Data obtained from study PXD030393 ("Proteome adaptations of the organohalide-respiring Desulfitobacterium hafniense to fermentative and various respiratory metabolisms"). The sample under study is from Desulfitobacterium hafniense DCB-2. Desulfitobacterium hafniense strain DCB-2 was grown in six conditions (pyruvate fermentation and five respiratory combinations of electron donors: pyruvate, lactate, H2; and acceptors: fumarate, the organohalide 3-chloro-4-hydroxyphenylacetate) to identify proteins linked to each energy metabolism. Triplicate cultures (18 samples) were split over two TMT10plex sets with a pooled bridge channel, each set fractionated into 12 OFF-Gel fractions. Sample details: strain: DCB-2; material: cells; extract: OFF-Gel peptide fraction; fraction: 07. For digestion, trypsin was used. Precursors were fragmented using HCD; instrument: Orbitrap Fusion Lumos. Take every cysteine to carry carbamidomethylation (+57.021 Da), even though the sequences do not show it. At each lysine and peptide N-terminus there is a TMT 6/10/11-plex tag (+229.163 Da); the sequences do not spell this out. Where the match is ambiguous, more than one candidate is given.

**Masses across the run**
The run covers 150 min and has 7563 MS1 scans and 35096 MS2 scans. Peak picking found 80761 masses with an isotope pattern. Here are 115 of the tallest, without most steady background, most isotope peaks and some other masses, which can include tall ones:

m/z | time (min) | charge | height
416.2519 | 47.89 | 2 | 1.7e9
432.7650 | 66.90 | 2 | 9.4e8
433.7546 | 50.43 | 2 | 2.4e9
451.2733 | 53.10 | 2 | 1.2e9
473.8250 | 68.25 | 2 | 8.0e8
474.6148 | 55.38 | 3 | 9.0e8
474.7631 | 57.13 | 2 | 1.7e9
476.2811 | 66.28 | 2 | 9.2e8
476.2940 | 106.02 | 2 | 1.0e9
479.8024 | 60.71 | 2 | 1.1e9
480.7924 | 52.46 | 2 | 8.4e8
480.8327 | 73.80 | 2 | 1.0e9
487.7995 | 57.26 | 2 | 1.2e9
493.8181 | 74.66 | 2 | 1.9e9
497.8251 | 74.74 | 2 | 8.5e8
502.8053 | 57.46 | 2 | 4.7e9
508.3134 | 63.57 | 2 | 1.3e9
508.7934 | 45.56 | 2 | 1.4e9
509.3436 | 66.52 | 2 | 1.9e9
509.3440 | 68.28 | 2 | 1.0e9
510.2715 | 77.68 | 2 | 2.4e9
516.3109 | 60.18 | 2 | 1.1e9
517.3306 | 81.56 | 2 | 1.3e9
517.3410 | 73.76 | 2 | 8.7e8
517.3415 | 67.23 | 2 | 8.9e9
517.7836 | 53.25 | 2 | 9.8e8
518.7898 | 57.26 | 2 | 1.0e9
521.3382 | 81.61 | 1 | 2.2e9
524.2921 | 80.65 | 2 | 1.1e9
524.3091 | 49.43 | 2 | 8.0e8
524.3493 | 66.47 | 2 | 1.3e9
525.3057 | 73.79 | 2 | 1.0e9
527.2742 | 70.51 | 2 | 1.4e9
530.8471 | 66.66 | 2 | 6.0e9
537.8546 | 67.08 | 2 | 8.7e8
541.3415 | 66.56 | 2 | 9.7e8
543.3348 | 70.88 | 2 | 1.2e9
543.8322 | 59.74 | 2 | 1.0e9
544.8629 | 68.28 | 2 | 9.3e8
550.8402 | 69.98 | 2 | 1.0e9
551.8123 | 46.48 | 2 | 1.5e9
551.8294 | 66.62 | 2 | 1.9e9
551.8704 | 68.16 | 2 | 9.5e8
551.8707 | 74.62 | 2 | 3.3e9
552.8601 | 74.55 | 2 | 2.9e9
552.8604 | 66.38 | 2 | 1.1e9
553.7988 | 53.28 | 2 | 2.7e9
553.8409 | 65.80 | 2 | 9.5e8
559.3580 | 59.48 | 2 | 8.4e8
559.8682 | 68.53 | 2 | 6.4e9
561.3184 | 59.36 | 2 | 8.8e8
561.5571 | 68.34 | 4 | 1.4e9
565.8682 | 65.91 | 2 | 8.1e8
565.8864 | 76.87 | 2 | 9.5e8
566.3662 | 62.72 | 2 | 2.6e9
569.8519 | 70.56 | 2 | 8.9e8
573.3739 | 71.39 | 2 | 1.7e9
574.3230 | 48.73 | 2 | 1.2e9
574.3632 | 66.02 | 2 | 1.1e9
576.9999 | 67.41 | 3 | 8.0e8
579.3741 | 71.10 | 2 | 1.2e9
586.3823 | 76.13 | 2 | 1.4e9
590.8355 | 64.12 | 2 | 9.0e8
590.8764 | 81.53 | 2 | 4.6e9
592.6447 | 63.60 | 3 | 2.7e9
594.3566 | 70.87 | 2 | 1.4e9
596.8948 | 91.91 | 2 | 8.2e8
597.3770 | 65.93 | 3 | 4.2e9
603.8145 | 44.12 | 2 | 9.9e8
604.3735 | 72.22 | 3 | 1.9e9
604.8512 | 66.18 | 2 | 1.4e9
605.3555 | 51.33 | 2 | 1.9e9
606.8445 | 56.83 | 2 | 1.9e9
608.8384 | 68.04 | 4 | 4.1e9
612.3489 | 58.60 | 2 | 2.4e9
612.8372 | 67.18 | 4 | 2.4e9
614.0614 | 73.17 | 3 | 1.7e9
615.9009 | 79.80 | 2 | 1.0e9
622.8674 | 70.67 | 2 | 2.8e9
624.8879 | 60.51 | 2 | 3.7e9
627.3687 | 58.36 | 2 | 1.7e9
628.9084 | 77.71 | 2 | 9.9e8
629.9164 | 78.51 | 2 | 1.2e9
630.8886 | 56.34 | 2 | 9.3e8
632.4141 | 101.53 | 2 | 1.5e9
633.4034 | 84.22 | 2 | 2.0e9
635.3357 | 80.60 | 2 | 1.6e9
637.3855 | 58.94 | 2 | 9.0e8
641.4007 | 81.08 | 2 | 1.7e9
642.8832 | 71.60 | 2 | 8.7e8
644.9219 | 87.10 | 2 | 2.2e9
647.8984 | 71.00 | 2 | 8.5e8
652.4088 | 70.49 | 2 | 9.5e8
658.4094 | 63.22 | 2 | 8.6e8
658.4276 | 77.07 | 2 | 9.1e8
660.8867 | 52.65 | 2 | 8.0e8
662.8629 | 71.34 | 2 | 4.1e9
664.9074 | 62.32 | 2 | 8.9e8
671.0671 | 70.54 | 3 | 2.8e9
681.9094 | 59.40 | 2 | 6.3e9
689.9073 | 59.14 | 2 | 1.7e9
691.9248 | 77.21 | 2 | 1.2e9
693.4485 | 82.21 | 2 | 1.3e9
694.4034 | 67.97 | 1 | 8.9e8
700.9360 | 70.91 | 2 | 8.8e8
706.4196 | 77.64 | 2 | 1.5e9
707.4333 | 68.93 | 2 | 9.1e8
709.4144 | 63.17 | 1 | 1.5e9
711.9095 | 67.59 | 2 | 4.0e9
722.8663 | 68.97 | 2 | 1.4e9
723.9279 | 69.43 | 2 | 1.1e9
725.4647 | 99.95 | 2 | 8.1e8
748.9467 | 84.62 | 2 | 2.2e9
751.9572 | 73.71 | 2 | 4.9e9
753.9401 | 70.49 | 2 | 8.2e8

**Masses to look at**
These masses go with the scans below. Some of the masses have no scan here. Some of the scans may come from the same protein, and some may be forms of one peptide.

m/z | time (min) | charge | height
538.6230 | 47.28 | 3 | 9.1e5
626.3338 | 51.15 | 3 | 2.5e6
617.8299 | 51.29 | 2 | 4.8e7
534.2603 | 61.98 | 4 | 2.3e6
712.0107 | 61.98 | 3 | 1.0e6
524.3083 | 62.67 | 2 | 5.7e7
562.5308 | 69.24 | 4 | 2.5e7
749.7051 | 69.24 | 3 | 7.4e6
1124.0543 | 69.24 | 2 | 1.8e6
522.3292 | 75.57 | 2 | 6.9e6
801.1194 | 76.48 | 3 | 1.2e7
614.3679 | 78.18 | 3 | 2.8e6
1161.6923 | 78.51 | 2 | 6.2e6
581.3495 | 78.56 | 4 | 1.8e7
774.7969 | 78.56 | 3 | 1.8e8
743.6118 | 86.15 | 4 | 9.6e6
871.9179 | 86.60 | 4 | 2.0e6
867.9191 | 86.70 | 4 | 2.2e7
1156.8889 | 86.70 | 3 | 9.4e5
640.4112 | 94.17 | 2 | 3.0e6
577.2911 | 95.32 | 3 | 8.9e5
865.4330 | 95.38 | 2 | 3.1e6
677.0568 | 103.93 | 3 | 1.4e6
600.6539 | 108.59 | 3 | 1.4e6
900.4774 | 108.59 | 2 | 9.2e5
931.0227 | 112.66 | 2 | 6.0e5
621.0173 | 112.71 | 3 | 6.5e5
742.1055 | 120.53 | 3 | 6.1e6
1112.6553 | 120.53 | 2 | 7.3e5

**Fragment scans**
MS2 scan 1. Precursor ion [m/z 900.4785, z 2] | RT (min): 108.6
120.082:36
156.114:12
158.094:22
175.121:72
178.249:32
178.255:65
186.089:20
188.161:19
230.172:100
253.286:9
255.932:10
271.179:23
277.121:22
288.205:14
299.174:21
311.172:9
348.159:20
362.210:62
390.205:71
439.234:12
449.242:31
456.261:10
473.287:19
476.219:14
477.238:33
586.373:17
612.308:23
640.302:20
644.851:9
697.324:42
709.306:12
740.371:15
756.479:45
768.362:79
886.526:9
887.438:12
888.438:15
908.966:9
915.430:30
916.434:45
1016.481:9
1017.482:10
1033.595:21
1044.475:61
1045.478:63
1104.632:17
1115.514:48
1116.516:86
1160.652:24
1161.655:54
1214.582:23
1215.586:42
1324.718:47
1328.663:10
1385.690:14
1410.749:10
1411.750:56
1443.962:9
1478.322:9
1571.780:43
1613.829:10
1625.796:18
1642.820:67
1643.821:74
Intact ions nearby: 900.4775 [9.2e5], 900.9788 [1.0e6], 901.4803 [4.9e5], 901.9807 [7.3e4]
Proposed sequence: CSYGAFEAVIGQLR
Confidence: 0.99
Interpreted peaks: immonium F at 120.082, y1-NH3 at 158.094, y1 at 175.121, int. GQ at 186.089, tag ion at 230.172, y2-NH3 at 271.179, int. FE at 277.121, y2 at 288.205, int. IGQ at 299.174, int. AFE at 348.159, a1 at 362.210, b1 at 390.205, a2 at 449.242, y4-NH3 at 456.261, y4 at 473.287, b2 at 477.238, y5 at 586.373, a3 at 612.308, b3 at 640.302, b4 at 697.324, a5 at 740.371, y7 at 756.479, b5 at 768.362, a6 at 887.438, b6 at 915.430, a7 at 1016.481, a7 iso1 at 1017.482, b7 at 1044.475, b7 iso1 at 1045.478, b8 at 1115.514, y11 at 1160.652, b9 at 1214.582, y13 at 1410.749

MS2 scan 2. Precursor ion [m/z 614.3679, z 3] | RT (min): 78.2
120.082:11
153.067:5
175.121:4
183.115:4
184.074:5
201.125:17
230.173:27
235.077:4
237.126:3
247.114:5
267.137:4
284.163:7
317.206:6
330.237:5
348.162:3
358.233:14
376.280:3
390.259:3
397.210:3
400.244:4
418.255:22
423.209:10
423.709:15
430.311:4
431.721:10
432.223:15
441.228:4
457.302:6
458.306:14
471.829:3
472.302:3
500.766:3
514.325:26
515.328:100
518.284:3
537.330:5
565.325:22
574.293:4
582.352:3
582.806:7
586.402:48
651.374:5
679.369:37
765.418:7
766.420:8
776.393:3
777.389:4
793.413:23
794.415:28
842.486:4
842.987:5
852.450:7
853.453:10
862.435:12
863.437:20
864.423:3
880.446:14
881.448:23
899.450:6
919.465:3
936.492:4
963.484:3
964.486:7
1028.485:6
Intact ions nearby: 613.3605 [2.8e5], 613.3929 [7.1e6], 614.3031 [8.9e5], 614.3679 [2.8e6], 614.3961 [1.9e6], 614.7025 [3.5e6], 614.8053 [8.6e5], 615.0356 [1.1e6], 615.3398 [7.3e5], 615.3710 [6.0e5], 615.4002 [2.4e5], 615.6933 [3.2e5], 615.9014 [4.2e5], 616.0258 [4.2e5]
Proposed sequence: no confident match

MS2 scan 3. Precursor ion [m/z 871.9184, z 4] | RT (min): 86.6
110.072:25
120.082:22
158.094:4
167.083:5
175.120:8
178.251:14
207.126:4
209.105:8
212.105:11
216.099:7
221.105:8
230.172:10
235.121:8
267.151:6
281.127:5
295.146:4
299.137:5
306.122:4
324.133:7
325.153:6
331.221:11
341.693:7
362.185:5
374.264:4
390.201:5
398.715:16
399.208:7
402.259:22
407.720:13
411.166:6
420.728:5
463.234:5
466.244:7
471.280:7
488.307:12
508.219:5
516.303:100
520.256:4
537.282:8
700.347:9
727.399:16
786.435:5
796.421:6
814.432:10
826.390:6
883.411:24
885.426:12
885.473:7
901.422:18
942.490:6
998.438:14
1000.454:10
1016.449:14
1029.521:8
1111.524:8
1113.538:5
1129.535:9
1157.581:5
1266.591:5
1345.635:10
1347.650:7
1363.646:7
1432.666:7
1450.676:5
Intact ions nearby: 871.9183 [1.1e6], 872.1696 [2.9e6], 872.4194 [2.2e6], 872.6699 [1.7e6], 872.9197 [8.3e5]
Proposed sequence: none found

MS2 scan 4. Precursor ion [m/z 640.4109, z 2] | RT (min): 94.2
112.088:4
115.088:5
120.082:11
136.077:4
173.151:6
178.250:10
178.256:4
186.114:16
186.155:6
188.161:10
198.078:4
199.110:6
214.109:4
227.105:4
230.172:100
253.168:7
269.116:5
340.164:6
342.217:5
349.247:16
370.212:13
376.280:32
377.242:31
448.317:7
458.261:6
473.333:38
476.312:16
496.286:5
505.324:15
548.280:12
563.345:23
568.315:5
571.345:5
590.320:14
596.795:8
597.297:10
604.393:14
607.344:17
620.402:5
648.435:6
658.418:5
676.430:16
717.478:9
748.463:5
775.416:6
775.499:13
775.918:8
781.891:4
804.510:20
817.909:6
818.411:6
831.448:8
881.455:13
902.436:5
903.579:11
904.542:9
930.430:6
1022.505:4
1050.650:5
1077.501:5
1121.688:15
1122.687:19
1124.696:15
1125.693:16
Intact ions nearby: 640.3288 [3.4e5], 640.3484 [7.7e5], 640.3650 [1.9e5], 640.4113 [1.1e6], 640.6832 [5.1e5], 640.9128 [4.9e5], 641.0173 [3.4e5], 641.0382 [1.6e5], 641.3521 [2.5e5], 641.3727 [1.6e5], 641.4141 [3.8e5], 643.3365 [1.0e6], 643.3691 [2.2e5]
Proposed sequence: FVSLVEK
Confidence: 0.99
Interpreted peaks: immonium F at 120.082, tag ion at 230.172, a1 at 349.247, y1 at 376.280, b1 at 377.242, a2 at 448.317, b2 at 476.312, y2 at 505.324, b3 at 563.345, y3 at 604.393, a4 at 648.435, b4-H2O at 658.418, b4 at 676.430, y4 at 717.478, b5 at 775.499, y5 at 804.510, y6 at 903.579, b6 at 904.542

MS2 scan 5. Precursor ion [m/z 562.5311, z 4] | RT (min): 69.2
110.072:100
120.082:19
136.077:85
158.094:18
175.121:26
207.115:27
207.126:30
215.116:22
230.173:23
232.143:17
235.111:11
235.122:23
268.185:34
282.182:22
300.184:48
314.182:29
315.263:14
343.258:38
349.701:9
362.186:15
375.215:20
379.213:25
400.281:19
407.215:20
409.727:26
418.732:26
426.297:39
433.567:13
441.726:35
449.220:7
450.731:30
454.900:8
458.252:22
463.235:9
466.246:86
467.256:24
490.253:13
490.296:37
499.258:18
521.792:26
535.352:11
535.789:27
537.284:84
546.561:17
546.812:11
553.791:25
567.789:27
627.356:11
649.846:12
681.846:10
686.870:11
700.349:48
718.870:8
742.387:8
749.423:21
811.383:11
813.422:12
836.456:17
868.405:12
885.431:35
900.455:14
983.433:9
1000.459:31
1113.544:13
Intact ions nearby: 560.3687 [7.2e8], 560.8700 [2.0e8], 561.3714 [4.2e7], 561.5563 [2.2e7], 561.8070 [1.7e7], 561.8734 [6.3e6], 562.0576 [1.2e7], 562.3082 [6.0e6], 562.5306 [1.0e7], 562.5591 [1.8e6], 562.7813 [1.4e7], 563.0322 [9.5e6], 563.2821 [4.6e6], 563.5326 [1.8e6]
Proposed sequence: LM[Oxidation]HADSPHLDGQYASFGR
Confidence: 0.99
Interpreted peaks: immonium H at 110.072, immonium F at 120.082, immonium Y at 136.077, y1-NH3 at 158.094, y1 at 175.121, int. YA-CO at 207.115, int. PH-CO at 207.126, y2-NH3 at 215.116, tag ion at 230.173, y2 at 232.143, int. YA at 235.111, int. PH at 235.122, b3++ at 314.182, a1 at 315.263, b1 at 343.258, b4++ at 349.701, y3-NH3 at 362.186, y3 at 379.213, b5++ at 407.215, b2-CH4SO at 426.297, b6-H2O++ at 441.726, y4-NH3 at 449.220, b6++ at 450.731, b10+++ at 454.900, int. PHLD at 463.235, y4 at 466.246, b7-H2O++ at 490.253, b2 at 490.296, b7++ at 499.258, y5 at 537.284, b8++ at 567.789, b3 at 627.356, b10++ at 681.846, y6 at 700.349, b5-CH4SO at 749.423, y7-NH3 at 811.383, b5 at 813.422, b6-CH4SO at 836.456, y8-NH3 at 868.405, y8 at 885.431, b6 at 900.455, y9-NH3 at 983.433, y9 at 1000.459, y10 at 1113.544

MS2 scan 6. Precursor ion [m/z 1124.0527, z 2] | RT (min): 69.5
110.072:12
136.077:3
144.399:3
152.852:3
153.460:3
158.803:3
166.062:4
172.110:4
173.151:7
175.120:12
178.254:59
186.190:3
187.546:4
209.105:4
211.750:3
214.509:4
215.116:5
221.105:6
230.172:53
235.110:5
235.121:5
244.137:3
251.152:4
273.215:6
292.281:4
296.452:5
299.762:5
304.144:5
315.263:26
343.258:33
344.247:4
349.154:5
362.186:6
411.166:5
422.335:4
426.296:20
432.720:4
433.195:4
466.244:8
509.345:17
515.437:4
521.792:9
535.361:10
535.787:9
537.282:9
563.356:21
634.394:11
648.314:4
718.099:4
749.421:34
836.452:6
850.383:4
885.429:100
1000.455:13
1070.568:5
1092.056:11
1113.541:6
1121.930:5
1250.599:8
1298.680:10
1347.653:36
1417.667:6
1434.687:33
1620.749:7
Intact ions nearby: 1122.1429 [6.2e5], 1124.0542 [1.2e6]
Same neutral mass as scan 5, at another charge and at about the same time. Recurring here: scan 5's b1, y1, y4, y5, y8, y9 and y10.
Proposed sequence: LM[Oxidation]HADSPHLDGQYASFGR
Confidence: 0.85
Alternatives: LMH[Oxidation]ADSPHLDGQYASFGR (0.10)
Interpreted peaks (top candidate): immonium H at 110.072, immonium Y at 136.077, y1 at 175.120, int. HA at 209.105, y2-NH3 at 215.116, tag ion at 230.172, int. YA at 235.110, int. PH at 235.121, int. HL at 251.152, a1 at 315.263, b1 at 343.258, int. GQY at 349.154, y3-NH3 at 362.186, int. HADS at 411.166, b2-CH4SO at 426.296, y4 at 466.244, y5 at 537.282, b3-CH4SO at 563.356, b4-CH4SO at 634.394, int. PHLDGQ at 648.314, b5-CH4SO at 749.421, b6-CH4SO at 836.452, y8 at 885.429, y9 at 1000.455, b8-CH4SO at 1070.568, parent-CH4SO++ at 1092.056, y10 at 1113.541, y11 at 1250.599, b10-CH4SO at 1298.680, y12 at 1347.653, y13-NH3 at 1417.667, y13 at 1434.687, y15 at 1620.749

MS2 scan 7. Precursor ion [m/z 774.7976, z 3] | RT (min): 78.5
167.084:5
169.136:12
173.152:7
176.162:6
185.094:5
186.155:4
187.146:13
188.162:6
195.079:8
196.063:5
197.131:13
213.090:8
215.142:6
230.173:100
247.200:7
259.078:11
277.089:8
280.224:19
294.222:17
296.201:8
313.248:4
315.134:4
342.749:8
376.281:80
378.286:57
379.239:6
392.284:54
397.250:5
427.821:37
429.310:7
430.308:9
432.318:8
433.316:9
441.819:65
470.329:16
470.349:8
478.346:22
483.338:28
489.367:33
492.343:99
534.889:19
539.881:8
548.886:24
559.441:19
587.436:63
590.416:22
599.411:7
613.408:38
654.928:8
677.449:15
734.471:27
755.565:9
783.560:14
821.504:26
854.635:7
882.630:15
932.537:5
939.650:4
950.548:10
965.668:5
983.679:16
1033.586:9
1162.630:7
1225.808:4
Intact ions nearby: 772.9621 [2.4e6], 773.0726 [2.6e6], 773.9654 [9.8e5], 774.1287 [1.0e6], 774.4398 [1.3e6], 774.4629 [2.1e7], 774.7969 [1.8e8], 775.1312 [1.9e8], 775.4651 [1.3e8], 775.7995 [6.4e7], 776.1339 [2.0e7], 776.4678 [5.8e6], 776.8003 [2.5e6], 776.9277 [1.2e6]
Proposed sequence: KPVVTIEM[Oxidation]ESGSTIK
Confidence: 0.99
Interpreted peaks: int. PV-CO at 169.136, int. TI-CO at 187.146, int. PV at 197.131, int. TI at 215.142, tag ion at 230.173, int. EM[Oxidation]-H2O at 259.078, int. EM[Oxidation] at 277.089, b1++ at 294.222, int. PVV at 296.201, b2++ at 342.749, y1 at 376.281, b3++ at 392.284, int. PVVT at 397.250, b4++ at 441.819, b5-H2O++ at 483.338, y2 at 489.367, b5++ at 492.343, b6-H2O++ at 539.881, b6++ at 548.886, a1 at 559.441, b1 at 587.436, y3 at 590.416, b7++ at 613.408, y4 at 677.449, y5 at 734.471, a3 at 755.565, b3 at 783.560, y6 at 821.504, a4 at 854.635, b4 at 882.630, y7-H2O at 932.537, y7 at 950.548, b5-H2O at 965.668, b5 at 983.679, y8-CH4SO at 1033.586, y9-CH4SO at 1162.630, b7 at 1225.808

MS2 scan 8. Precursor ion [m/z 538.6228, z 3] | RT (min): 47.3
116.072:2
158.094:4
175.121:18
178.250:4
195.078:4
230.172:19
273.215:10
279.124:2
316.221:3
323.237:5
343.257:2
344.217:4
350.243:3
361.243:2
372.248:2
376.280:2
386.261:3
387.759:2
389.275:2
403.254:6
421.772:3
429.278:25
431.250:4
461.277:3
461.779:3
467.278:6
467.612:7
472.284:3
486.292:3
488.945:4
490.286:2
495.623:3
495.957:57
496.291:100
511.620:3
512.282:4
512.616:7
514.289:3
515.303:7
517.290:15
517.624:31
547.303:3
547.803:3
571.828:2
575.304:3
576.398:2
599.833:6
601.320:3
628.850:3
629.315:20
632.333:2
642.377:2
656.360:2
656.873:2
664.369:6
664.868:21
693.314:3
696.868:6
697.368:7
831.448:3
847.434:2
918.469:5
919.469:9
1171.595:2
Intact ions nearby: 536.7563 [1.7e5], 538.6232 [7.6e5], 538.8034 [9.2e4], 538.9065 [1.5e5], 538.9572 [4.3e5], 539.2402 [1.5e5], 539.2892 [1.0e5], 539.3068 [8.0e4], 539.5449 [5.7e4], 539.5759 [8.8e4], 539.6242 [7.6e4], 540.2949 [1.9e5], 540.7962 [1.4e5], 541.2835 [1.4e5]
Proposed sequence: NSM[Oxidation]DM[Oxidation]EKIR
Confidence: 0.85
Alternatives: something unlisted (0.15)
Interpreted peaks: y1-NH3 at 158.094, y1 at 175.121, tag ion at 230.172, a1 at 316.221, y3++ at 323.237, b1 at 344.217, y4++ at 387.759, a2 at 403.254, y5-CH4SO++ at 429.278, b2 at 431.250, y5++ at 461.277, y5++ iso1 at 461.779, b3-CH4SO at 514.289, parent-CH4SO+++ at 517.290, b4-CH4SO at 629.315, b4 at 693.314

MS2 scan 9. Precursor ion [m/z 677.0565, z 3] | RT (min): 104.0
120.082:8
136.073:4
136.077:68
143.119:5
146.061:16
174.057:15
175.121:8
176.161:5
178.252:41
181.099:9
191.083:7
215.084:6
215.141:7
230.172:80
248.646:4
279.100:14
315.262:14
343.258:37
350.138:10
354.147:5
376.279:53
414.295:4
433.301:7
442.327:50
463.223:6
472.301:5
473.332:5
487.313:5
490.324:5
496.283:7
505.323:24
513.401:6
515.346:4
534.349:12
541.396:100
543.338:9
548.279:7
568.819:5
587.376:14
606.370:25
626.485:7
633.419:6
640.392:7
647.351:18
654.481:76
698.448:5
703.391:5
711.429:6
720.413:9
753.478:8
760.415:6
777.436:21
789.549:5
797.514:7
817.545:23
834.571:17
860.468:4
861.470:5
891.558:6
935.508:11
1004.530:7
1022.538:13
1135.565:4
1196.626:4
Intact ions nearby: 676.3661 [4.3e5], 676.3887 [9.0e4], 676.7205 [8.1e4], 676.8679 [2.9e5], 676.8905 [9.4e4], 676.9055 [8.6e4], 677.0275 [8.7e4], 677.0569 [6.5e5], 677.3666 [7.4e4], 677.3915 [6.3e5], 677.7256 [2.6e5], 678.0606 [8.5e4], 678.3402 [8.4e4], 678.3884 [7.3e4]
Proposed sequence: unknown

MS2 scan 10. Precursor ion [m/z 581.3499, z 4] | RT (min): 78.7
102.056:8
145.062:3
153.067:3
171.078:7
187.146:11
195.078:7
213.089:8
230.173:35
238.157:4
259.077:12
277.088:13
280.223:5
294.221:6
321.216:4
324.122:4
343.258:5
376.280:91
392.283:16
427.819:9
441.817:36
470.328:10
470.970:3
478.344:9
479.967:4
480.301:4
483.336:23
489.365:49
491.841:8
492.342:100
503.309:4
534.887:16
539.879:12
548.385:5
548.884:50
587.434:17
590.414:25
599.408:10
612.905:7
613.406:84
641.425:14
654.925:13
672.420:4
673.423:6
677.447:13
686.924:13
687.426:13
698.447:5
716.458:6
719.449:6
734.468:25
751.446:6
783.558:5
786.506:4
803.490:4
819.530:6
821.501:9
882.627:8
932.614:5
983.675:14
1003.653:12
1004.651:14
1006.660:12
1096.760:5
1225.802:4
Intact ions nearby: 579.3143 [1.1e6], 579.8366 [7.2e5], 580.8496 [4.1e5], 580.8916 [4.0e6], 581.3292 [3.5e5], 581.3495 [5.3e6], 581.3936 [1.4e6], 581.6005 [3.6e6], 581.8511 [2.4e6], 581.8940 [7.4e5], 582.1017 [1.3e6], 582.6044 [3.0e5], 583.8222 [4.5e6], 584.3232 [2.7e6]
Same neutral mass as scan 7, in a different charge state and at about the same time. Recurring here: that scan's b7, b7++, y1, y2, y3, y4, y5 and y6.
Proposed sequence: KPVVTIEM[Oxidation]ESGSTIK
Confidence: 0.99
Interpreted peaks: immonium E at 102.056, int. SG at 145.062, tag ion at 230.173, int. EM[Oxidation]-H2O at 259.077, int. EM[Oxidation] at 277.088, b1++ at 294.221, y1 at 376.280, b3++ at 392.283, b4++ at 441.817, b5-H2O++ at 483.336, y2 at 489.365, b5++ at 492.342, b6-H2O++ at 539.879, b6++ at 548.884, b1 at 587.434, y3 at 590.414, b7++ at 613.406, y4 at 677.447, b8++ at 686.924, b8++ iso1 at 687.426, y5-H2O at 716.458, y5 at 734.468, b9++ at 751.446, b3 at 783.558, y6-H2O at 803.490, y6 at 821.501, b4 at 882.627, b5 at 983.675, b6 at 1096.760, b7 at 1225.802

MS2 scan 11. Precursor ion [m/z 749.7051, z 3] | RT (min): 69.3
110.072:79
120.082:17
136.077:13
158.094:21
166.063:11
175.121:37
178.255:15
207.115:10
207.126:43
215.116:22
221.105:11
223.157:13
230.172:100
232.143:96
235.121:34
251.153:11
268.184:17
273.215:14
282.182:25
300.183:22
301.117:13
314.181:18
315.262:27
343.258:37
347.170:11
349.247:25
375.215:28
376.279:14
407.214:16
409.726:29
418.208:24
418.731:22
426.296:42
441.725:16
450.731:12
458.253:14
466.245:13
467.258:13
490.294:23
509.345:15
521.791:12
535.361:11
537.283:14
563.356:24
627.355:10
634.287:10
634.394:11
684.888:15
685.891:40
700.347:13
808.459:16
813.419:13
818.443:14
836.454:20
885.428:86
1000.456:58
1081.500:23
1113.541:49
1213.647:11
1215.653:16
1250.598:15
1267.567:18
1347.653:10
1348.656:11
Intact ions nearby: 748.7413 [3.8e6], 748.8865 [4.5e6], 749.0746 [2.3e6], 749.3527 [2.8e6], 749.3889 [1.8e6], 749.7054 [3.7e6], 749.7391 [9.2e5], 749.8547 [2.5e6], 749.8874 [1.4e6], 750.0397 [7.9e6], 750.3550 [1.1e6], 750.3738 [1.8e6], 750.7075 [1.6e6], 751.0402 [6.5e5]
Same neutral mass as scan 5, in a different charge state and at about the same time. The peaks in common include that scan's y1, y2, y4, y5, y6, y8, y9 and y10.
Proposed sequence: LM[Oxidation]HADSPHLDGQYASFGR
Confidence: 0.99
Interpreted peaks: immonium H at 110.072, immonium F at 120.082, immonium Y at 136.077, y1-NH3 at 158.094, y1 at 175.121, int. PH-CO at 207.126, y2-NH3 at 215.116, int. HL-CO at 223.157, tag ion at 230.172, y2 at 232.143, int. PH at 235.121, int. HL at 251.153, int. DGQ at 301.117, b3++ at 314.181, a1 at 315.262, b1 at 343.258, b5++ at 407.214, b2-CH4SO at 426.296, b6-H2O++ at 441.725, b6++ at 450.731, y4 at 466.245, b2 at 490.294, y5 at 537.283, b3-CH4SO at 563.356, b3 at 627.355, b4-CH4SO at 634.394, y6 at 700.347, b5 at 813.419, b6-CH4SO at 836.454, y8 at 885.428, y9 at 1000.456, y10 at 1113.541, y11 at 1250.598, y12 at 1347.653, y12 iso1 at 1348.656

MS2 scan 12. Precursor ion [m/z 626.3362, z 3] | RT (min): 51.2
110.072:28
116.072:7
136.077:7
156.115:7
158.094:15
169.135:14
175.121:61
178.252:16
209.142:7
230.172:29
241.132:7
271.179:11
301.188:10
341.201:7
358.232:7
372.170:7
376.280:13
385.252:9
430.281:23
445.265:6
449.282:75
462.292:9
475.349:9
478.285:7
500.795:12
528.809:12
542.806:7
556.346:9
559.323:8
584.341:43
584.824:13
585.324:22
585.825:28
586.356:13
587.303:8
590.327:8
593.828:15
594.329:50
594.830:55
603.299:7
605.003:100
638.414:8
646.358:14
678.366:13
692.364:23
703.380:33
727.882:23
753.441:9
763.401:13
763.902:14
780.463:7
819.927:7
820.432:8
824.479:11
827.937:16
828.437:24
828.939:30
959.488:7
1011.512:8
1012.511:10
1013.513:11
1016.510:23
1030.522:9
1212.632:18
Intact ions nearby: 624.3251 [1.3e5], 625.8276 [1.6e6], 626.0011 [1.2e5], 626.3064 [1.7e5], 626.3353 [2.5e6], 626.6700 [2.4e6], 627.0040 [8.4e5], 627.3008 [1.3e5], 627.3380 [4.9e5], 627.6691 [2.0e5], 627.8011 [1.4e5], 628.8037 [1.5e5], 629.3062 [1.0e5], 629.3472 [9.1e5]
Proposed sequence: GGTRPVGETM[Oxidation]SQ[Deamidated]AAIR
Confidence: 0.90
Interpreted peaks: y1-NH3 at 158.094, y1 at 175.121, tag ion at 230.172, y2-NH3 at 271.179, b4++ at 301.188, b5-NH3++ at 341.201, y4 at 430.281, b3 at 445.265, b9++ at 542.806, y5 at 559.323, b4-NH3 at 584.341, parent-CH4SO+++ at 605.003, y6 at 646.358, b6-NH3 at 780.463, y9-CH4SO at 959.488, y10-CH4SO at 1016.510, y12-CH4SO at 1212.632

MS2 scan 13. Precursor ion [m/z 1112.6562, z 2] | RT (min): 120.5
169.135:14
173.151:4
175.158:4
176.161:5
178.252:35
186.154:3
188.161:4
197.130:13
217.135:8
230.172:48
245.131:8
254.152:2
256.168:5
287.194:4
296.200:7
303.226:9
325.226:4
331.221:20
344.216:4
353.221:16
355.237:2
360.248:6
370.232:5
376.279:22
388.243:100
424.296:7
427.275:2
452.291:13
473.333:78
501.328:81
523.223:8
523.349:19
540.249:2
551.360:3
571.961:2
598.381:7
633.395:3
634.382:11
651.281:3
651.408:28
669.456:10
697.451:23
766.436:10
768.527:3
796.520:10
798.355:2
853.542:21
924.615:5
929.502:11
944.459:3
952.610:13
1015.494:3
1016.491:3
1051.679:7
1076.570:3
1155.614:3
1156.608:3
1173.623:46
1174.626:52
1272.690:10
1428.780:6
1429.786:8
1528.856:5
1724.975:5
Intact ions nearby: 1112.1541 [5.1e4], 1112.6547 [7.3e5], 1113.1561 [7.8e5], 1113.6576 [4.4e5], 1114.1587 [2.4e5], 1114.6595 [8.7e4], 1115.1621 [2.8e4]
Proposed sequence: TGIPVVGVVPFYDQFK
Confidence: 0.99
Interpreted peaks: int. PV-CO at 169.135, int. PV at 197.130, int. PF-CO at 217.135, tag ion at 230.172, int. PF at 245.131, int. VVG at 256.168, int. PVV at 296.200, a1 at 303.226, b1 at 331.221, int. PVVG at 353.221, int. VVGV at 355.237, a2 at 360.248, b2-H2O at 370.232, y1 at 376.279, b2 at 388.243, int. PVVGV at 452.291, a3 at 473.333, b3 at 501.328, int. PFYD at 523.223, y2 at 523.349, int. PVVGVV at 551.360, b4 at 598.381, y3-H2O at 633.395, y3-NH3 at 634.382, int. PFYDQ at 651.281, y3 at 651.408, a5 at 669.456, b5 at 697.451, y4 at 766.436, a6 at 768.527, b6 at 796.520, int. PFYDQF at 798.355, b7 at 853.542, a8 at 924.615, y5 at 929.502, b8 at 952.610, b9 at 1051.679, y6 at 1076.570, y7-H2O at 1155.614, y7-H2O iso1 at 1156.608, y7 at 1173.623, y7 iso1 at 1174.626, y8 at 1272.690, y10 at 1428.780, y10 iso1 at 1429.786

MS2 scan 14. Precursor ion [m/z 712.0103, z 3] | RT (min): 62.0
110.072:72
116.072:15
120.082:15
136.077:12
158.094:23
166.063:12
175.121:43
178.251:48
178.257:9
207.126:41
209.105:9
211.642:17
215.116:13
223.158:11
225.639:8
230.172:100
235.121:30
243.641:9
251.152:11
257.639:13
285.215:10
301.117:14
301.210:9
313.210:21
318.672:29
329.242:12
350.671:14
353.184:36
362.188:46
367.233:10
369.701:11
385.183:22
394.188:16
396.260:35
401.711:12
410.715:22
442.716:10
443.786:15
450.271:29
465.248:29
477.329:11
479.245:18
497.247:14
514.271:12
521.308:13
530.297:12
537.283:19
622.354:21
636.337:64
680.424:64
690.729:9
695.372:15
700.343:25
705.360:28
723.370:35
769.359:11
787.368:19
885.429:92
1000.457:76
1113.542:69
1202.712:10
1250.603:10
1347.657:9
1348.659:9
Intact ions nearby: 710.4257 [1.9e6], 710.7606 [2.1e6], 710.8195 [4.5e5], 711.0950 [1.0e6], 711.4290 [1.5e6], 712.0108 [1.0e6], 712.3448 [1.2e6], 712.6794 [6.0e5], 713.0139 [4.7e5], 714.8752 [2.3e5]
Compared with scan 6, the neutral mass is about 113.08 Da lighter. The peaks in common include that scan's y1, y5, y8, y9, y10, y11 and y12.
Proposed sequence: M[Oxidation]HADSPHLDGQYASFGR
Confidence: 0.85
Alternatives: MH[Oxidation]ADSPHLDGQYASFGR (0.10)
Interpreted peaks (top candidate): immonium H at 110.072, immonium F at 120.082, immonium Y at 136.077, y1-NH3 at 158.094, y1 at 175.121, int. PH-CO at 207.126, int. HA at 209.105, y2-NH3 at 215.116, int. HL-CO at 223.158, tag ion at 230.172, int. PH at 235.121, int. HL at 251.152, b2++ at 257.639, int. DGQ at 301.117, b4++ at 350.671, y3-NH3 at 362.188, b5-H2O++ at 385.183, b5++ at 394.188, b6++ at 442.716, b2-CH4SO at 450.271, b2 at 514.271, b3-CH4SO at 521.308, y5 at 537.283, b4-CH4SO at 636.337, y6 at 700.343, b5-CH4SO at 723.370, b5-H2O at 769.359, b5 at 787.368, y8 at 885.429, y9 at 1000.457, y10 at 1113.542, y11 at 1250.603, y12 at 1347.657, y12 iso1 at 1348.659

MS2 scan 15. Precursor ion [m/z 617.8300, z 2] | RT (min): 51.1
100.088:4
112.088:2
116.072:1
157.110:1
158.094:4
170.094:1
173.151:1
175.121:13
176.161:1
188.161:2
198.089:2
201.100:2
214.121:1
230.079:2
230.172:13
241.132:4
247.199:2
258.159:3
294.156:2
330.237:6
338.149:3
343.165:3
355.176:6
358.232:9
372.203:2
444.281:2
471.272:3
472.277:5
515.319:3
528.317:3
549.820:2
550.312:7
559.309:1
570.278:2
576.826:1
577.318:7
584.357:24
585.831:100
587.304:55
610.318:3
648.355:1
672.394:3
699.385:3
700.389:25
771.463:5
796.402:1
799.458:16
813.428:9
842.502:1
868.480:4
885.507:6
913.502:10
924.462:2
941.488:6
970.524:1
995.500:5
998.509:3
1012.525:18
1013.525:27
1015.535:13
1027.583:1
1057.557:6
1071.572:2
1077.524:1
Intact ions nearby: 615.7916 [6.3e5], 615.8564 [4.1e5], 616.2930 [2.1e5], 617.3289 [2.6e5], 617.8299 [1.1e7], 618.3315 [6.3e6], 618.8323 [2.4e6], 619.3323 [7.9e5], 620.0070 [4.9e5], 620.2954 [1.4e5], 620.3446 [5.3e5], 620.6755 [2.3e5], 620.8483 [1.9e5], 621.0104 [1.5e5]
Proposed sequence: QNDIVNM[Oxidation]R
Confidence: 0.99
Interpreted peaks: immonium R-NH3 at 112.088, y1-H2O at 157.110, y1-NH3 at 158.094, y1 at 175.121, tag ion at 230.172, y2-CH4SO at 258.159, a1 at 330.237, int. NDI at 343.165, b1 at 358.232, y3-CH4SO at 372.203, a2 at 444.281, y4-CH4SO at 471.272, b2 at 472.277, a3 at 559.309, b3-NH3 at 570.278, y5-CH4SO at 584.357, parent-CH4SO++ at 585.831, b3 at 587.304, y5 at 648.355, a4 at 672.394, y6-CH4SO at 699.385, b4 at 700.389, a5 at 771.463, b5 at 799.458, y7-CH4SO at 813.428, a6 at 885.507, b6 at 913.502

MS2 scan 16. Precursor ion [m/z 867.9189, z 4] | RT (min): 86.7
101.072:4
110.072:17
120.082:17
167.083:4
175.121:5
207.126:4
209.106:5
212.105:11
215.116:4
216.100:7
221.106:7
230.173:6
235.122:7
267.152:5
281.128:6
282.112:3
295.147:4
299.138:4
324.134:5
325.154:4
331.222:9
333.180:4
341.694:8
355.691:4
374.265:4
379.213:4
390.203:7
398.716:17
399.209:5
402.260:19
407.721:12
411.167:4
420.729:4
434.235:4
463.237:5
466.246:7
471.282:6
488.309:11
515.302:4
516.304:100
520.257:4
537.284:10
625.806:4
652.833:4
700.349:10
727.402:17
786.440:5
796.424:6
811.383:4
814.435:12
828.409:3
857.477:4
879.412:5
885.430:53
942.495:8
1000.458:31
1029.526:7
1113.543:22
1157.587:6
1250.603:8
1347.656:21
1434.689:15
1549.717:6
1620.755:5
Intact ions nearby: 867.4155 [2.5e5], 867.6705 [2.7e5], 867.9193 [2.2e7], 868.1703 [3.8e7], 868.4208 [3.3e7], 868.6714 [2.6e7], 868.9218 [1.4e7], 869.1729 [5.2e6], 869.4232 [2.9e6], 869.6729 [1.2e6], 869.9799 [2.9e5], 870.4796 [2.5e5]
Relative to scan 5, this peptide measures about 1221.55 Da heavier. Shared peaks include scan 5's y1, y3, y4, y5, y6, y8, y9 and y10.
Proposed sequence: TANPNSAGSQFFLM[Oxidation]HADSPHLDGQYASFGR
Confidence: 0.99
Interpreted peaks: immonium Q at 101.072, immonium H at 110.072, immonium F at 120.082, y1 at 175.121, int. PH-CO at 207.126, int. HA at 209.106, int. NP at 212.105, y2-NH3 at 215.116, int. SQ at 216.100, tag ion at 230.173, int. PH at 235.122, int. FF-CO at 267.152, int. PNS-H2O at 281.128, int. FF at 295.147, int. PNS at 299.138, int. HAD at 324.134, b1 at 331.222, a2 at 374.265, y3 at 379.213, b2 at 402.260, int. HADS at 411.167, int. PHLD at 463.237, y4 at 466.246, a3 at 488.309, b3 at 516.304, y5-NH3 at 520.257, y5 at 537.284, y11++ at 625.806, y6 at 700.349, b5 at 727.402, a6 at 786.440, b6-H2O at 796.424, y7-NH3 at 811.383, b6 at 814.435, y7 at 828.409, y16++ at 879.412, y8 at 885.430, b8 at 942.495, y9 at 1000.458, b9 at 1029.526, y10 at 1113.543, b10 at 1157.587, y11 at 1250.603, y12 at 1347.656, y13 at 1434.689, y14 at 1549.717, y15 at 1620.755

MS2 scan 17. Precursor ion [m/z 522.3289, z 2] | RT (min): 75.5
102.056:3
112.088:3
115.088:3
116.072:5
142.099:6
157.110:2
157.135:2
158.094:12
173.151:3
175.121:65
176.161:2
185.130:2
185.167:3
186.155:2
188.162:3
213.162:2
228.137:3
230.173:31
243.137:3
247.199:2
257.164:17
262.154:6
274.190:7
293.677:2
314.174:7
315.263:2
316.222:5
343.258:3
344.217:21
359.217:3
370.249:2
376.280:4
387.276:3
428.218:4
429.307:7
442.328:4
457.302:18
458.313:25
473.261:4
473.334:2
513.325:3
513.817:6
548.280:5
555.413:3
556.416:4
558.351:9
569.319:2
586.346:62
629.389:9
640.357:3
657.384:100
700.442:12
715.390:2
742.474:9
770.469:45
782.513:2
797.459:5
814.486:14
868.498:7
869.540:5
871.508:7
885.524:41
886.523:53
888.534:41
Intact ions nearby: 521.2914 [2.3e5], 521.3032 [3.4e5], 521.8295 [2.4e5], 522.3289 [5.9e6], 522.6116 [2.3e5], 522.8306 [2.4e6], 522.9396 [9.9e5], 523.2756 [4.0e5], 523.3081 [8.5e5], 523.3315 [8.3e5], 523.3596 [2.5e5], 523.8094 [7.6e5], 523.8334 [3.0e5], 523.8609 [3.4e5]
Proposed sequence: NLEAIVR
Confidence: 0.45
Alternatives: NIEAIVR (0.45)
Interpreted peaks (top candidate): immonium E at 102.056, immonium R-NH3 at 112.088, y1-H2O at 157.110, int. AI-CO at 157.135, y1-NH3 at 158.094, y1 at 175.121, int. AI at 185.130, int. IV-CO at 185.167, int. IV at 213.162, tag ion at 230.173, int. LE at 243.137, y2-NH3 at 257.164, y2 at 274.190, int. LEA at 314.174, a1 at 316.222, b1 at 344.217, y3-NH3 at 370.249, y3 at 387.276, a2 at 429.307, b2 at 457.302, y4 at 458.313, parent-H2O++ at 513.325, parent-NH3++ at 513.817, a3 at 558.351, b3-NH3 at 569.319, b3 at 586.346, a4 at 629.389, b4-NH3 at 640.357, b4 at 657.384, y6 at 700.442, a5 at 742.474, b5 at 770.469, b6 at 869.540

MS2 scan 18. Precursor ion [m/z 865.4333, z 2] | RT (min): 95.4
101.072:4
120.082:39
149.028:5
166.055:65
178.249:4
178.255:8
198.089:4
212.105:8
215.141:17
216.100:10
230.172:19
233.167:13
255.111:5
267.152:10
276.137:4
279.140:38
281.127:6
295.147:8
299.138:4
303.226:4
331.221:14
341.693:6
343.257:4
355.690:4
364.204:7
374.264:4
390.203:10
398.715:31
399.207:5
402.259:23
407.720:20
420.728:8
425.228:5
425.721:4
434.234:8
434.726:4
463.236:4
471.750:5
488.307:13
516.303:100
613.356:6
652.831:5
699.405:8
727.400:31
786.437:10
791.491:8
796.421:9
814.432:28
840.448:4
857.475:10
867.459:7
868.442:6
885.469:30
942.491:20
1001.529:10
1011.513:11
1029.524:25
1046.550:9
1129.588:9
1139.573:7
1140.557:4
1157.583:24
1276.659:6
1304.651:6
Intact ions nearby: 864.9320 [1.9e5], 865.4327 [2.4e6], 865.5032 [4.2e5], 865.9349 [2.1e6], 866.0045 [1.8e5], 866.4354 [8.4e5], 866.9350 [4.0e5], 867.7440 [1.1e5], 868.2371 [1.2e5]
Relative to scan 16, this peptide measures about 1738.79 Da lighter. Recurring here: that scan's b1, b2, b3, b5, b6, b8, b9 and b10.
Proposed sequence: TANPNSAGSQFFLM[Oxidation]
Confidence: 0.99
Interpreted peaks: immonium Q at 101.072, immonium F at 120.082, y1 at 166.055, int. SQ-H2O at 198.089, int. NP at 212.105, y2-CH4SO at 215.141, int. SQ at 216.100, tag ion at 230.172, int. FF-CO at 267.152, int. QF at 276.137, y2 at 279.140, int. PNS-H2O at 281.127, int. FF at 295.147, int. PNS at 299.138, a1 at 303.226, b1 at 331.221, a2 at 374.264, b2 at 402.259, a3 at 488.307, b3 at 516.303, b4 at 613.356, a5 at 699.405, b5 at 727.400, a6 at 786.437, b6-H2O at 796.421, b6 at 814.432, a7 at 857.475, b7-H2O at 867.459, b7-NH3 at 868.442, b7 at 885.469, b8 at 942.491, a9 at 1001.529, b9-H2O at 1011.513, b9 at 1029.524, a10 at 1129.588, b10-H2O at 1139.573, b10-NH3 at 1140.557, b10 at 1157.583, a11 at 1276.659, b11 at 1304.651

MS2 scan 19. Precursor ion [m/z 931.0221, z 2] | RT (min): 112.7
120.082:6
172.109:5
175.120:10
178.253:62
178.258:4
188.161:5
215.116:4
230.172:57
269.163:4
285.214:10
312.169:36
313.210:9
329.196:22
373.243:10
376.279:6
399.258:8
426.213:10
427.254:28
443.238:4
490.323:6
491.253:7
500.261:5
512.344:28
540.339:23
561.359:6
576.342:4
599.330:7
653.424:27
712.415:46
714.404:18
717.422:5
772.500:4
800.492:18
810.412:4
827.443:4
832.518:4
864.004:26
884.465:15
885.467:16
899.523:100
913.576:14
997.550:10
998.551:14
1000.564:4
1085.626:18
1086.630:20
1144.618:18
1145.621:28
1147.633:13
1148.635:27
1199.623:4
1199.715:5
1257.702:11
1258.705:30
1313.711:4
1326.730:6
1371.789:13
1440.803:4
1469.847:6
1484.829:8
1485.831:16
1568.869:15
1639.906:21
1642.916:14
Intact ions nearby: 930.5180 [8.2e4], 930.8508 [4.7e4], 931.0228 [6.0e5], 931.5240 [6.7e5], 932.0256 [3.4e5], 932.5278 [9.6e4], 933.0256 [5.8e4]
Proposed sequence: M[Oxidation]NILFIGDIVGNPGR
Confidence: 0.99
Interpreted peaks: immonium F at 120.082, y1 at 175.120, y2-NH3 at 215.116, tag ion at 230.172, y3-NH3 at 312.169, y3 at 329.196, y4-NH3 at 426.213, b2-CH4SO at 427.254, y4 at 443.238, b2 at 491.253, y5 at 500.261, b3-CH4SO at 540.339, a3 at 576.342, y6 at 599.330, b4-CH4SO at 653.424, y7 at 712.415, b4 at 717.422, b5-CH4SO at 800.492, y8-NH3 at 810.412, y8 at 827.443, y9 at 884.465, y9 iso1 at 885.467, b6-CH4SO at 913.576, y10 at 997.550, b8-CH4SO at 1085.626, b8-CH4SO iso1 at 1086.630, y11 at 1144.618, y12 at 1257.702, y14 at 1484.829

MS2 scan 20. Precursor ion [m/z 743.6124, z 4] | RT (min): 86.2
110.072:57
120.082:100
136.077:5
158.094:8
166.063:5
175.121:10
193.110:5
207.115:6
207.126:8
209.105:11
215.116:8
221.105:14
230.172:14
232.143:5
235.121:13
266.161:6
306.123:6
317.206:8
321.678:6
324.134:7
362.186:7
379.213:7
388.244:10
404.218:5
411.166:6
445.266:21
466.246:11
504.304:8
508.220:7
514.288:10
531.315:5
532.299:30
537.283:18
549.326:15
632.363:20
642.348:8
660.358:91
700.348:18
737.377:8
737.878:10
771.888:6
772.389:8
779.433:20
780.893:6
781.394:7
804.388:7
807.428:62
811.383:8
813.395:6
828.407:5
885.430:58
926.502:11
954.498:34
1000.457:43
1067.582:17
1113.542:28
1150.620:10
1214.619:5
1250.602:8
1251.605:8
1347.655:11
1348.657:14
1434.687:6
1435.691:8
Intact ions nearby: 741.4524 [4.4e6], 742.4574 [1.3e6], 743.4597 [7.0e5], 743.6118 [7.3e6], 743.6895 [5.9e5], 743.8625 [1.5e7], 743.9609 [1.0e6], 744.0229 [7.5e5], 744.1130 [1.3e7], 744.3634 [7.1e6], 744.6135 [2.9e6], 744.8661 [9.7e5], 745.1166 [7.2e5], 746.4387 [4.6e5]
Against scan 16, the neutral mass is about 497.23 Da lighter. Shared peaks include scan 16's y6, y7, y8, y9, y10, y11, y12 and y13. Shifted by that mass: scan 16's b6 to 317.206 (b1 here), b8 to 445.266 (b3 here), b9 to 532.299 (b4 here), b10 to 660.358 (b5 here).
Proposed sequence: SAGSQFFLM[Oxidation]HADSPHLDGQYASFGR
Confidence: 0.95
Interpreted peaks: immonium H at 110.072, immonium F at 120.082, immonium Y at 136.077, y1-NH3 at 158.094, y1 at 175.121, int. PH-CO at 207.126, int. HA at 209.105, y2-NH3 at 215.116, tag ion at 230.172, y2 at 232.143, int. PH at 235.121, b1 at 317.206, int. HAD at 324.134, y3-NH3 at 362.186, y3 at 379.213, b2 at 388.244, int. HADS at 411.166, b3 at 445.266, y4 at 466.246, a4 at 504.304, b4-H2O at 514.288, b4 at 532.299, y5 at 537.283, a5 at 632.363, b5-H2O at 642.348, b5 at 660.358, y6 at 700.348, a6 at 779.433, b6 at 807.428, y7-NH3 at 811.383, y7 at 828.407, y8 at 885.430, a7 at 926.502, b7 at 954.498, y9 at 1000.457, b8 at 1067.582, y10 at 1113.542, b9-CH4SO at 1150.620, b9 at 1214.619, y11 at 1250.602, y11 iso1 at 1251.605, y12 at 1347.655, y12 iso1 at 1348.657, y13 at 1434.687, y13 iso1 at 1435.691

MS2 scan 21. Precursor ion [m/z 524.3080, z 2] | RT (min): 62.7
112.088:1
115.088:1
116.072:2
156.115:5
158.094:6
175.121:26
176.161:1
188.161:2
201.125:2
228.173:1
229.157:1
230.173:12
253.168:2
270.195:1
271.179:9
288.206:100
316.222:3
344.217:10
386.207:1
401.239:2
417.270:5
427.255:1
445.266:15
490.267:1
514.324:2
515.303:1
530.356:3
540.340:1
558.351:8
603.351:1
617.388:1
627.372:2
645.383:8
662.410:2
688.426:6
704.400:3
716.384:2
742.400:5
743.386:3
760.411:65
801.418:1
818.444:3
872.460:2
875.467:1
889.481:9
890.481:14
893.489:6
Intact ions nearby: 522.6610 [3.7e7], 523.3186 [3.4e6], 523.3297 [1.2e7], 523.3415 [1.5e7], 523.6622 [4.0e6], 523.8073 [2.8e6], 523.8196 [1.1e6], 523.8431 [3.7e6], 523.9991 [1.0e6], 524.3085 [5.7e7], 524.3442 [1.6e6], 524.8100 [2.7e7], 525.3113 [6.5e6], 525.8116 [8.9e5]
Proposed sequence: NTLSDLR
Confidence: 0.99
Interpreted peaks: immonium R-NH3 at 112.088, y1-NH3 at 158.094, y1 at 175.121, int. LS at 201.125, tag ion at 230.173, y2-H2O at 270.195, y2-NH3 at 271.179, y2 at 288.206, a1 at 316.222, b1 at 344.217, y3-NH3 at 386.207, a2 at 417.270, b2-H2O at 427.255, b2 at 445.266, y4 at 490.267, parent-H2O++ at 515.303, a3 at 530.356, b3-H2O at 540.340, b3 at 558.351, y5 at 603.351, a4 at 617.388, b4-H2O at 627.372, b4 at 645.383, y6 at 704.400, b5-H2O at 742.400, b5-NH3 at 743.386, b5 at 760.411

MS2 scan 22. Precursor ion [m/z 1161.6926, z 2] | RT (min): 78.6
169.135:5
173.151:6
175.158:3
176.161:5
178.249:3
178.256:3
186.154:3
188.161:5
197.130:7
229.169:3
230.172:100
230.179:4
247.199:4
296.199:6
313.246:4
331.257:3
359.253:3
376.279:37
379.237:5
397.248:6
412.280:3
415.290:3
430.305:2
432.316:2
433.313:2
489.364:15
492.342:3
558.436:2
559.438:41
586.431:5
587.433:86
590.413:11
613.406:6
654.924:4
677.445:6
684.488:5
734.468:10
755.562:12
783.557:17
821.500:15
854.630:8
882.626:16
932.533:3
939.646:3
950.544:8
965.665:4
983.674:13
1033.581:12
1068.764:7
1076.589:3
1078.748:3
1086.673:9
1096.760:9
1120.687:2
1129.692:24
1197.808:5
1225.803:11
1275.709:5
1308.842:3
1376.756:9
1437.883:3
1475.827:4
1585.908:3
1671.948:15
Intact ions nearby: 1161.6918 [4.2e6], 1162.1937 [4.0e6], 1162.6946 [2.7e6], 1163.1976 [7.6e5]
Same neutral mass as scan 10, in a different charge state and at about the same time. The peaks in common include that scan's b7, b7++, y1, y2, y3, y4, y5 and y6.
Proposed sequence: KPVVTIEM[Oxidation]ESGSTIK
Confidence: 0.99
Interpreted peaks: int. PV-CO at 169.135, int. PV at 197.130, tag ion at 230.172, int. PVV at 296.199, y1-NH3 at 359.253, y1 at 376.279, int. PVVT at 397.248, y2 at 489.364, a1 at 559.438, b1 at 587.433, y3 at 590.413, b7++ at 613.406, y4 at 677.445, b2 at 684.488, y5 at 734.468, a3 at 755.562, b3 at 783.557, y6 at 821.500, a4 at 854.630, b4 at 882.626, y7-H2O at 932.533, y7 at 950.544, b5-H2O at 965.665, b5 at 983.674, y8-CH4SO at 1033.581, a6 at 1068.764, b6-H2O at 1078.748, b6 at 1096.760, parent-CH4SO++ at 1129.692, a7 at 1197.808, b7 at 1225.803, y10-CH4SO at 1275.709, b8-CH4SO at 1308.842, y11-CH4SO at 1376.756, b9-CH4SO at 1437.883, y12-CH4SO at 1475.827, y14-CH4SO at 1671.948

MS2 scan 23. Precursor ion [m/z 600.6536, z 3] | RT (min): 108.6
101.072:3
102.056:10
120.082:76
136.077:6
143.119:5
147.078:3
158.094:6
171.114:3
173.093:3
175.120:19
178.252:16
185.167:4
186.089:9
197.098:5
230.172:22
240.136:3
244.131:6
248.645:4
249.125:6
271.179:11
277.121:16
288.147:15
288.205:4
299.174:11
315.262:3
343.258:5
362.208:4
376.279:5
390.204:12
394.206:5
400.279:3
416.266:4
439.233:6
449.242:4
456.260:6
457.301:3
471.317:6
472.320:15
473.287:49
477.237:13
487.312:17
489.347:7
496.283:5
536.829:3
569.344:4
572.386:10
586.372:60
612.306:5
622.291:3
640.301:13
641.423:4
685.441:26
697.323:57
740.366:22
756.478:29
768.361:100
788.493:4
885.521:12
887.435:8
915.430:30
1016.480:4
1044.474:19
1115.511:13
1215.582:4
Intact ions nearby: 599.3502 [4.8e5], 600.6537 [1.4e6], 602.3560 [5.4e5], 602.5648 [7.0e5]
Same neutral mass as scan 1, in a different charge state and at about the same time. The peaks in common include scan 1's b6, b7, b8, y1, y2, y4, y5 and y7.
Proposed sequence: CSYGAFEAVIGQLR
Confidence: 0.99
Interpreted peaks: immonium Q at 101.072, immonium E at 102.056, immonium F at 120.082, immonium Y at 136.077, int. AV-CO at 143.119, y1-NH3 at 158.094, int. AV at 171.114, y1 at 175.120, int. GQ at 186.089, tag ion at 230.172, int. FE-CO at 249.125, y2-NH3 at 271.179, int. FE at 277.121, y2 at 288.205, int. IGQ at 299.174, a1 at 362.208, b1 at 390.204, y3 at 416.266, a2 at 449.242, y4-NH3 at 456.260, y4 at 473.287, b2 at 477.237, y5-NH3 at 569.344, y5 at 586.372, a3 at 612.306, b3-H2O at 622.291, b3 at 640.301, y6 at 685.441, b4 at 697.323, a5 at 740.366, y7 at 756.478, b5 at 768.361, y8 at 885.521, a6 at 887.435, b6 at 915.430, a7 at 1016.480, b7 at 1044.474, b8 at 1115.511

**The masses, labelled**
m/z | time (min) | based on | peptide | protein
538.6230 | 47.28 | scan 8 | NSM[Oxidation]DM[Oxidation]EKIR | cobQ
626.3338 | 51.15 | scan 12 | GGTRPVGETM[Oxidation]SQ[Deamidated]AAIR | cobQ
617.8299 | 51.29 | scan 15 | QNDIVNM[Oxidation]R | cobQ
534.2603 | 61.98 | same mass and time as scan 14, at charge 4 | M[Oxidation]HADSPHLDGQYASFGR (site uncertain) | Peptidyl-prolyl cis-trans isomerase (B8FYU7)
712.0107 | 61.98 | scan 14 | M[Oxidation]HADSPHLDGQYASFGR (site uncertain) | Peptidyl-prolyl cis-trans isomerase (B8FYU7)
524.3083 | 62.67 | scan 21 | NTLSDLR | cobQ
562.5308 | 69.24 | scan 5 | LM[Oxidation]HADSPHLDGQYASFGR | Peptidyl-prolyl cis-trans isomerase (B8FYU7)
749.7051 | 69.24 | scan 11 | LM[Oxidation]HADSPHLDGQYASFGR | Peptidyl-prolyl cis-trans isomerase (B8FYU7)
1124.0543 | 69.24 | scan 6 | LM[Oxidation]HADSPHLDGQYASFGR (site uncertain) | Peptidyl-prolyl cis-trans isomerase (B8FYU7)
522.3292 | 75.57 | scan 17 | NLEAIVR (I or L uncertain) | ade
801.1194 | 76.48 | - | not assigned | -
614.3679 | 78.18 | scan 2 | not assigned | -
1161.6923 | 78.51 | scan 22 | KPVVTIEM[Oxidation]ESGSTIK | Peptidyl-prolyl cis-trans isomerase (B8FYU7)
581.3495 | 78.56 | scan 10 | KPVVTIEM[Oxidation]ESGSTIK | Peptidyl-prolyl cis-trans isomerase (B8FYU7)
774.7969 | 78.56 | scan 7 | KPVVTIEM[Oxidation]ESGSTIK | Peptidyl-prolyl cis-trans isomerase (B8FYU7)
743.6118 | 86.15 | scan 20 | SAGSQFFLM[Oxidation]HADSPHLDGQYASFGR | Peptidyl-prolyl cis-trans isomerase (B8FYU7)
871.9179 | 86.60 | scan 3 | not assigned | -
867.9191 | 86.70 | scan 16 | TANPNSAGSQFFLM[Oxidation]HADSPHLDGQYASFGR | Peptidyl-prolyl cis-trans isomerase (B8FYU7)
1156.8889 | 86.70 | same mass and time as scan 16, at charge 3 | TANPNSAGSQFFLM[Oxidation]HADSPHLDGQYASFGR | Peptidyl-prolyl cis-trans isomerase (B8FYU7)
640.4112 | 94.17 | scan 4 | FVSLVEK | Peptidyl-prolyl cis-trans isomerase (B8FYU7)
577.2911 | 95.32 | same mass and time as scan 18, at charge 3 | TANPNSAGSQFFLM[Oxidation] | Peptidyl-prolyl cis-trans isomerase (B8FYU7)
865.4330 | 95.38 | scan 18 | TANPNSAGSQFFLM[Oxidation] | Peptidyl-prolyl cis-trans isomerase (B8FYU7)
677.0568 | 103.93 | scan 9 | not assigned | -
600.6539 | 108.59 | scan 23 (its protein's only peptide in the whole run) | CSYGAFEAVIGQLR | Chain A, iron Centre cytochrome c protein (B8G2D7) (rests on one peptide)
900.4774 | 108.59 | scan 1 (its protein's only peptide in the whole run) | CSYGAFEAVIGQLR | Chain A, iron Centre cytochrome c protein (B8G2D7) (rests on one peptide)
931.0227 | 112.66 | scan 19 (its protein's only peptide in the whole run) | M[Oxidation]NILFIGDIVGNPGR | Metallophosphoesterase (B8G064) (rests on one peptide)
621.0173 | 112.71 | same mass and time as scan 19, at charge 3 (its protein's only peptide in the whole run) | M[Oxidation]NILFIGDIVGNPGR | Metallophosphoesterase (B8G064) (rests on one peptide)
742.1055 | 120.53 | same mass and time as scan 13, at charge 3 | TGIPVVGVVPFYDQFK | cobQ
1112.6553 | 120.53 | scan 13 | TGIPVVGVVPFYDQFK | cobQ

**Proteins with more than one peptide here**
- Scans 4, 5, 6, 7, 10, 11, 14, 16, 18, 20 and 22: 7 peptides of Peptidyl-prolyl cis-trans isomerase (Dhaf_2997, B8FYU7). These scans cover residues 10-24, 39-45 and 104-133 of its 169 residues.
- Scans 8, 12, 13, 15 and 21: 5 peptides of Cobyric acid synthase (cobQ, B8G242). These scans cover residues 150-157, 222-237, 313-319, 470-485 and 498-506 of its 514 residues.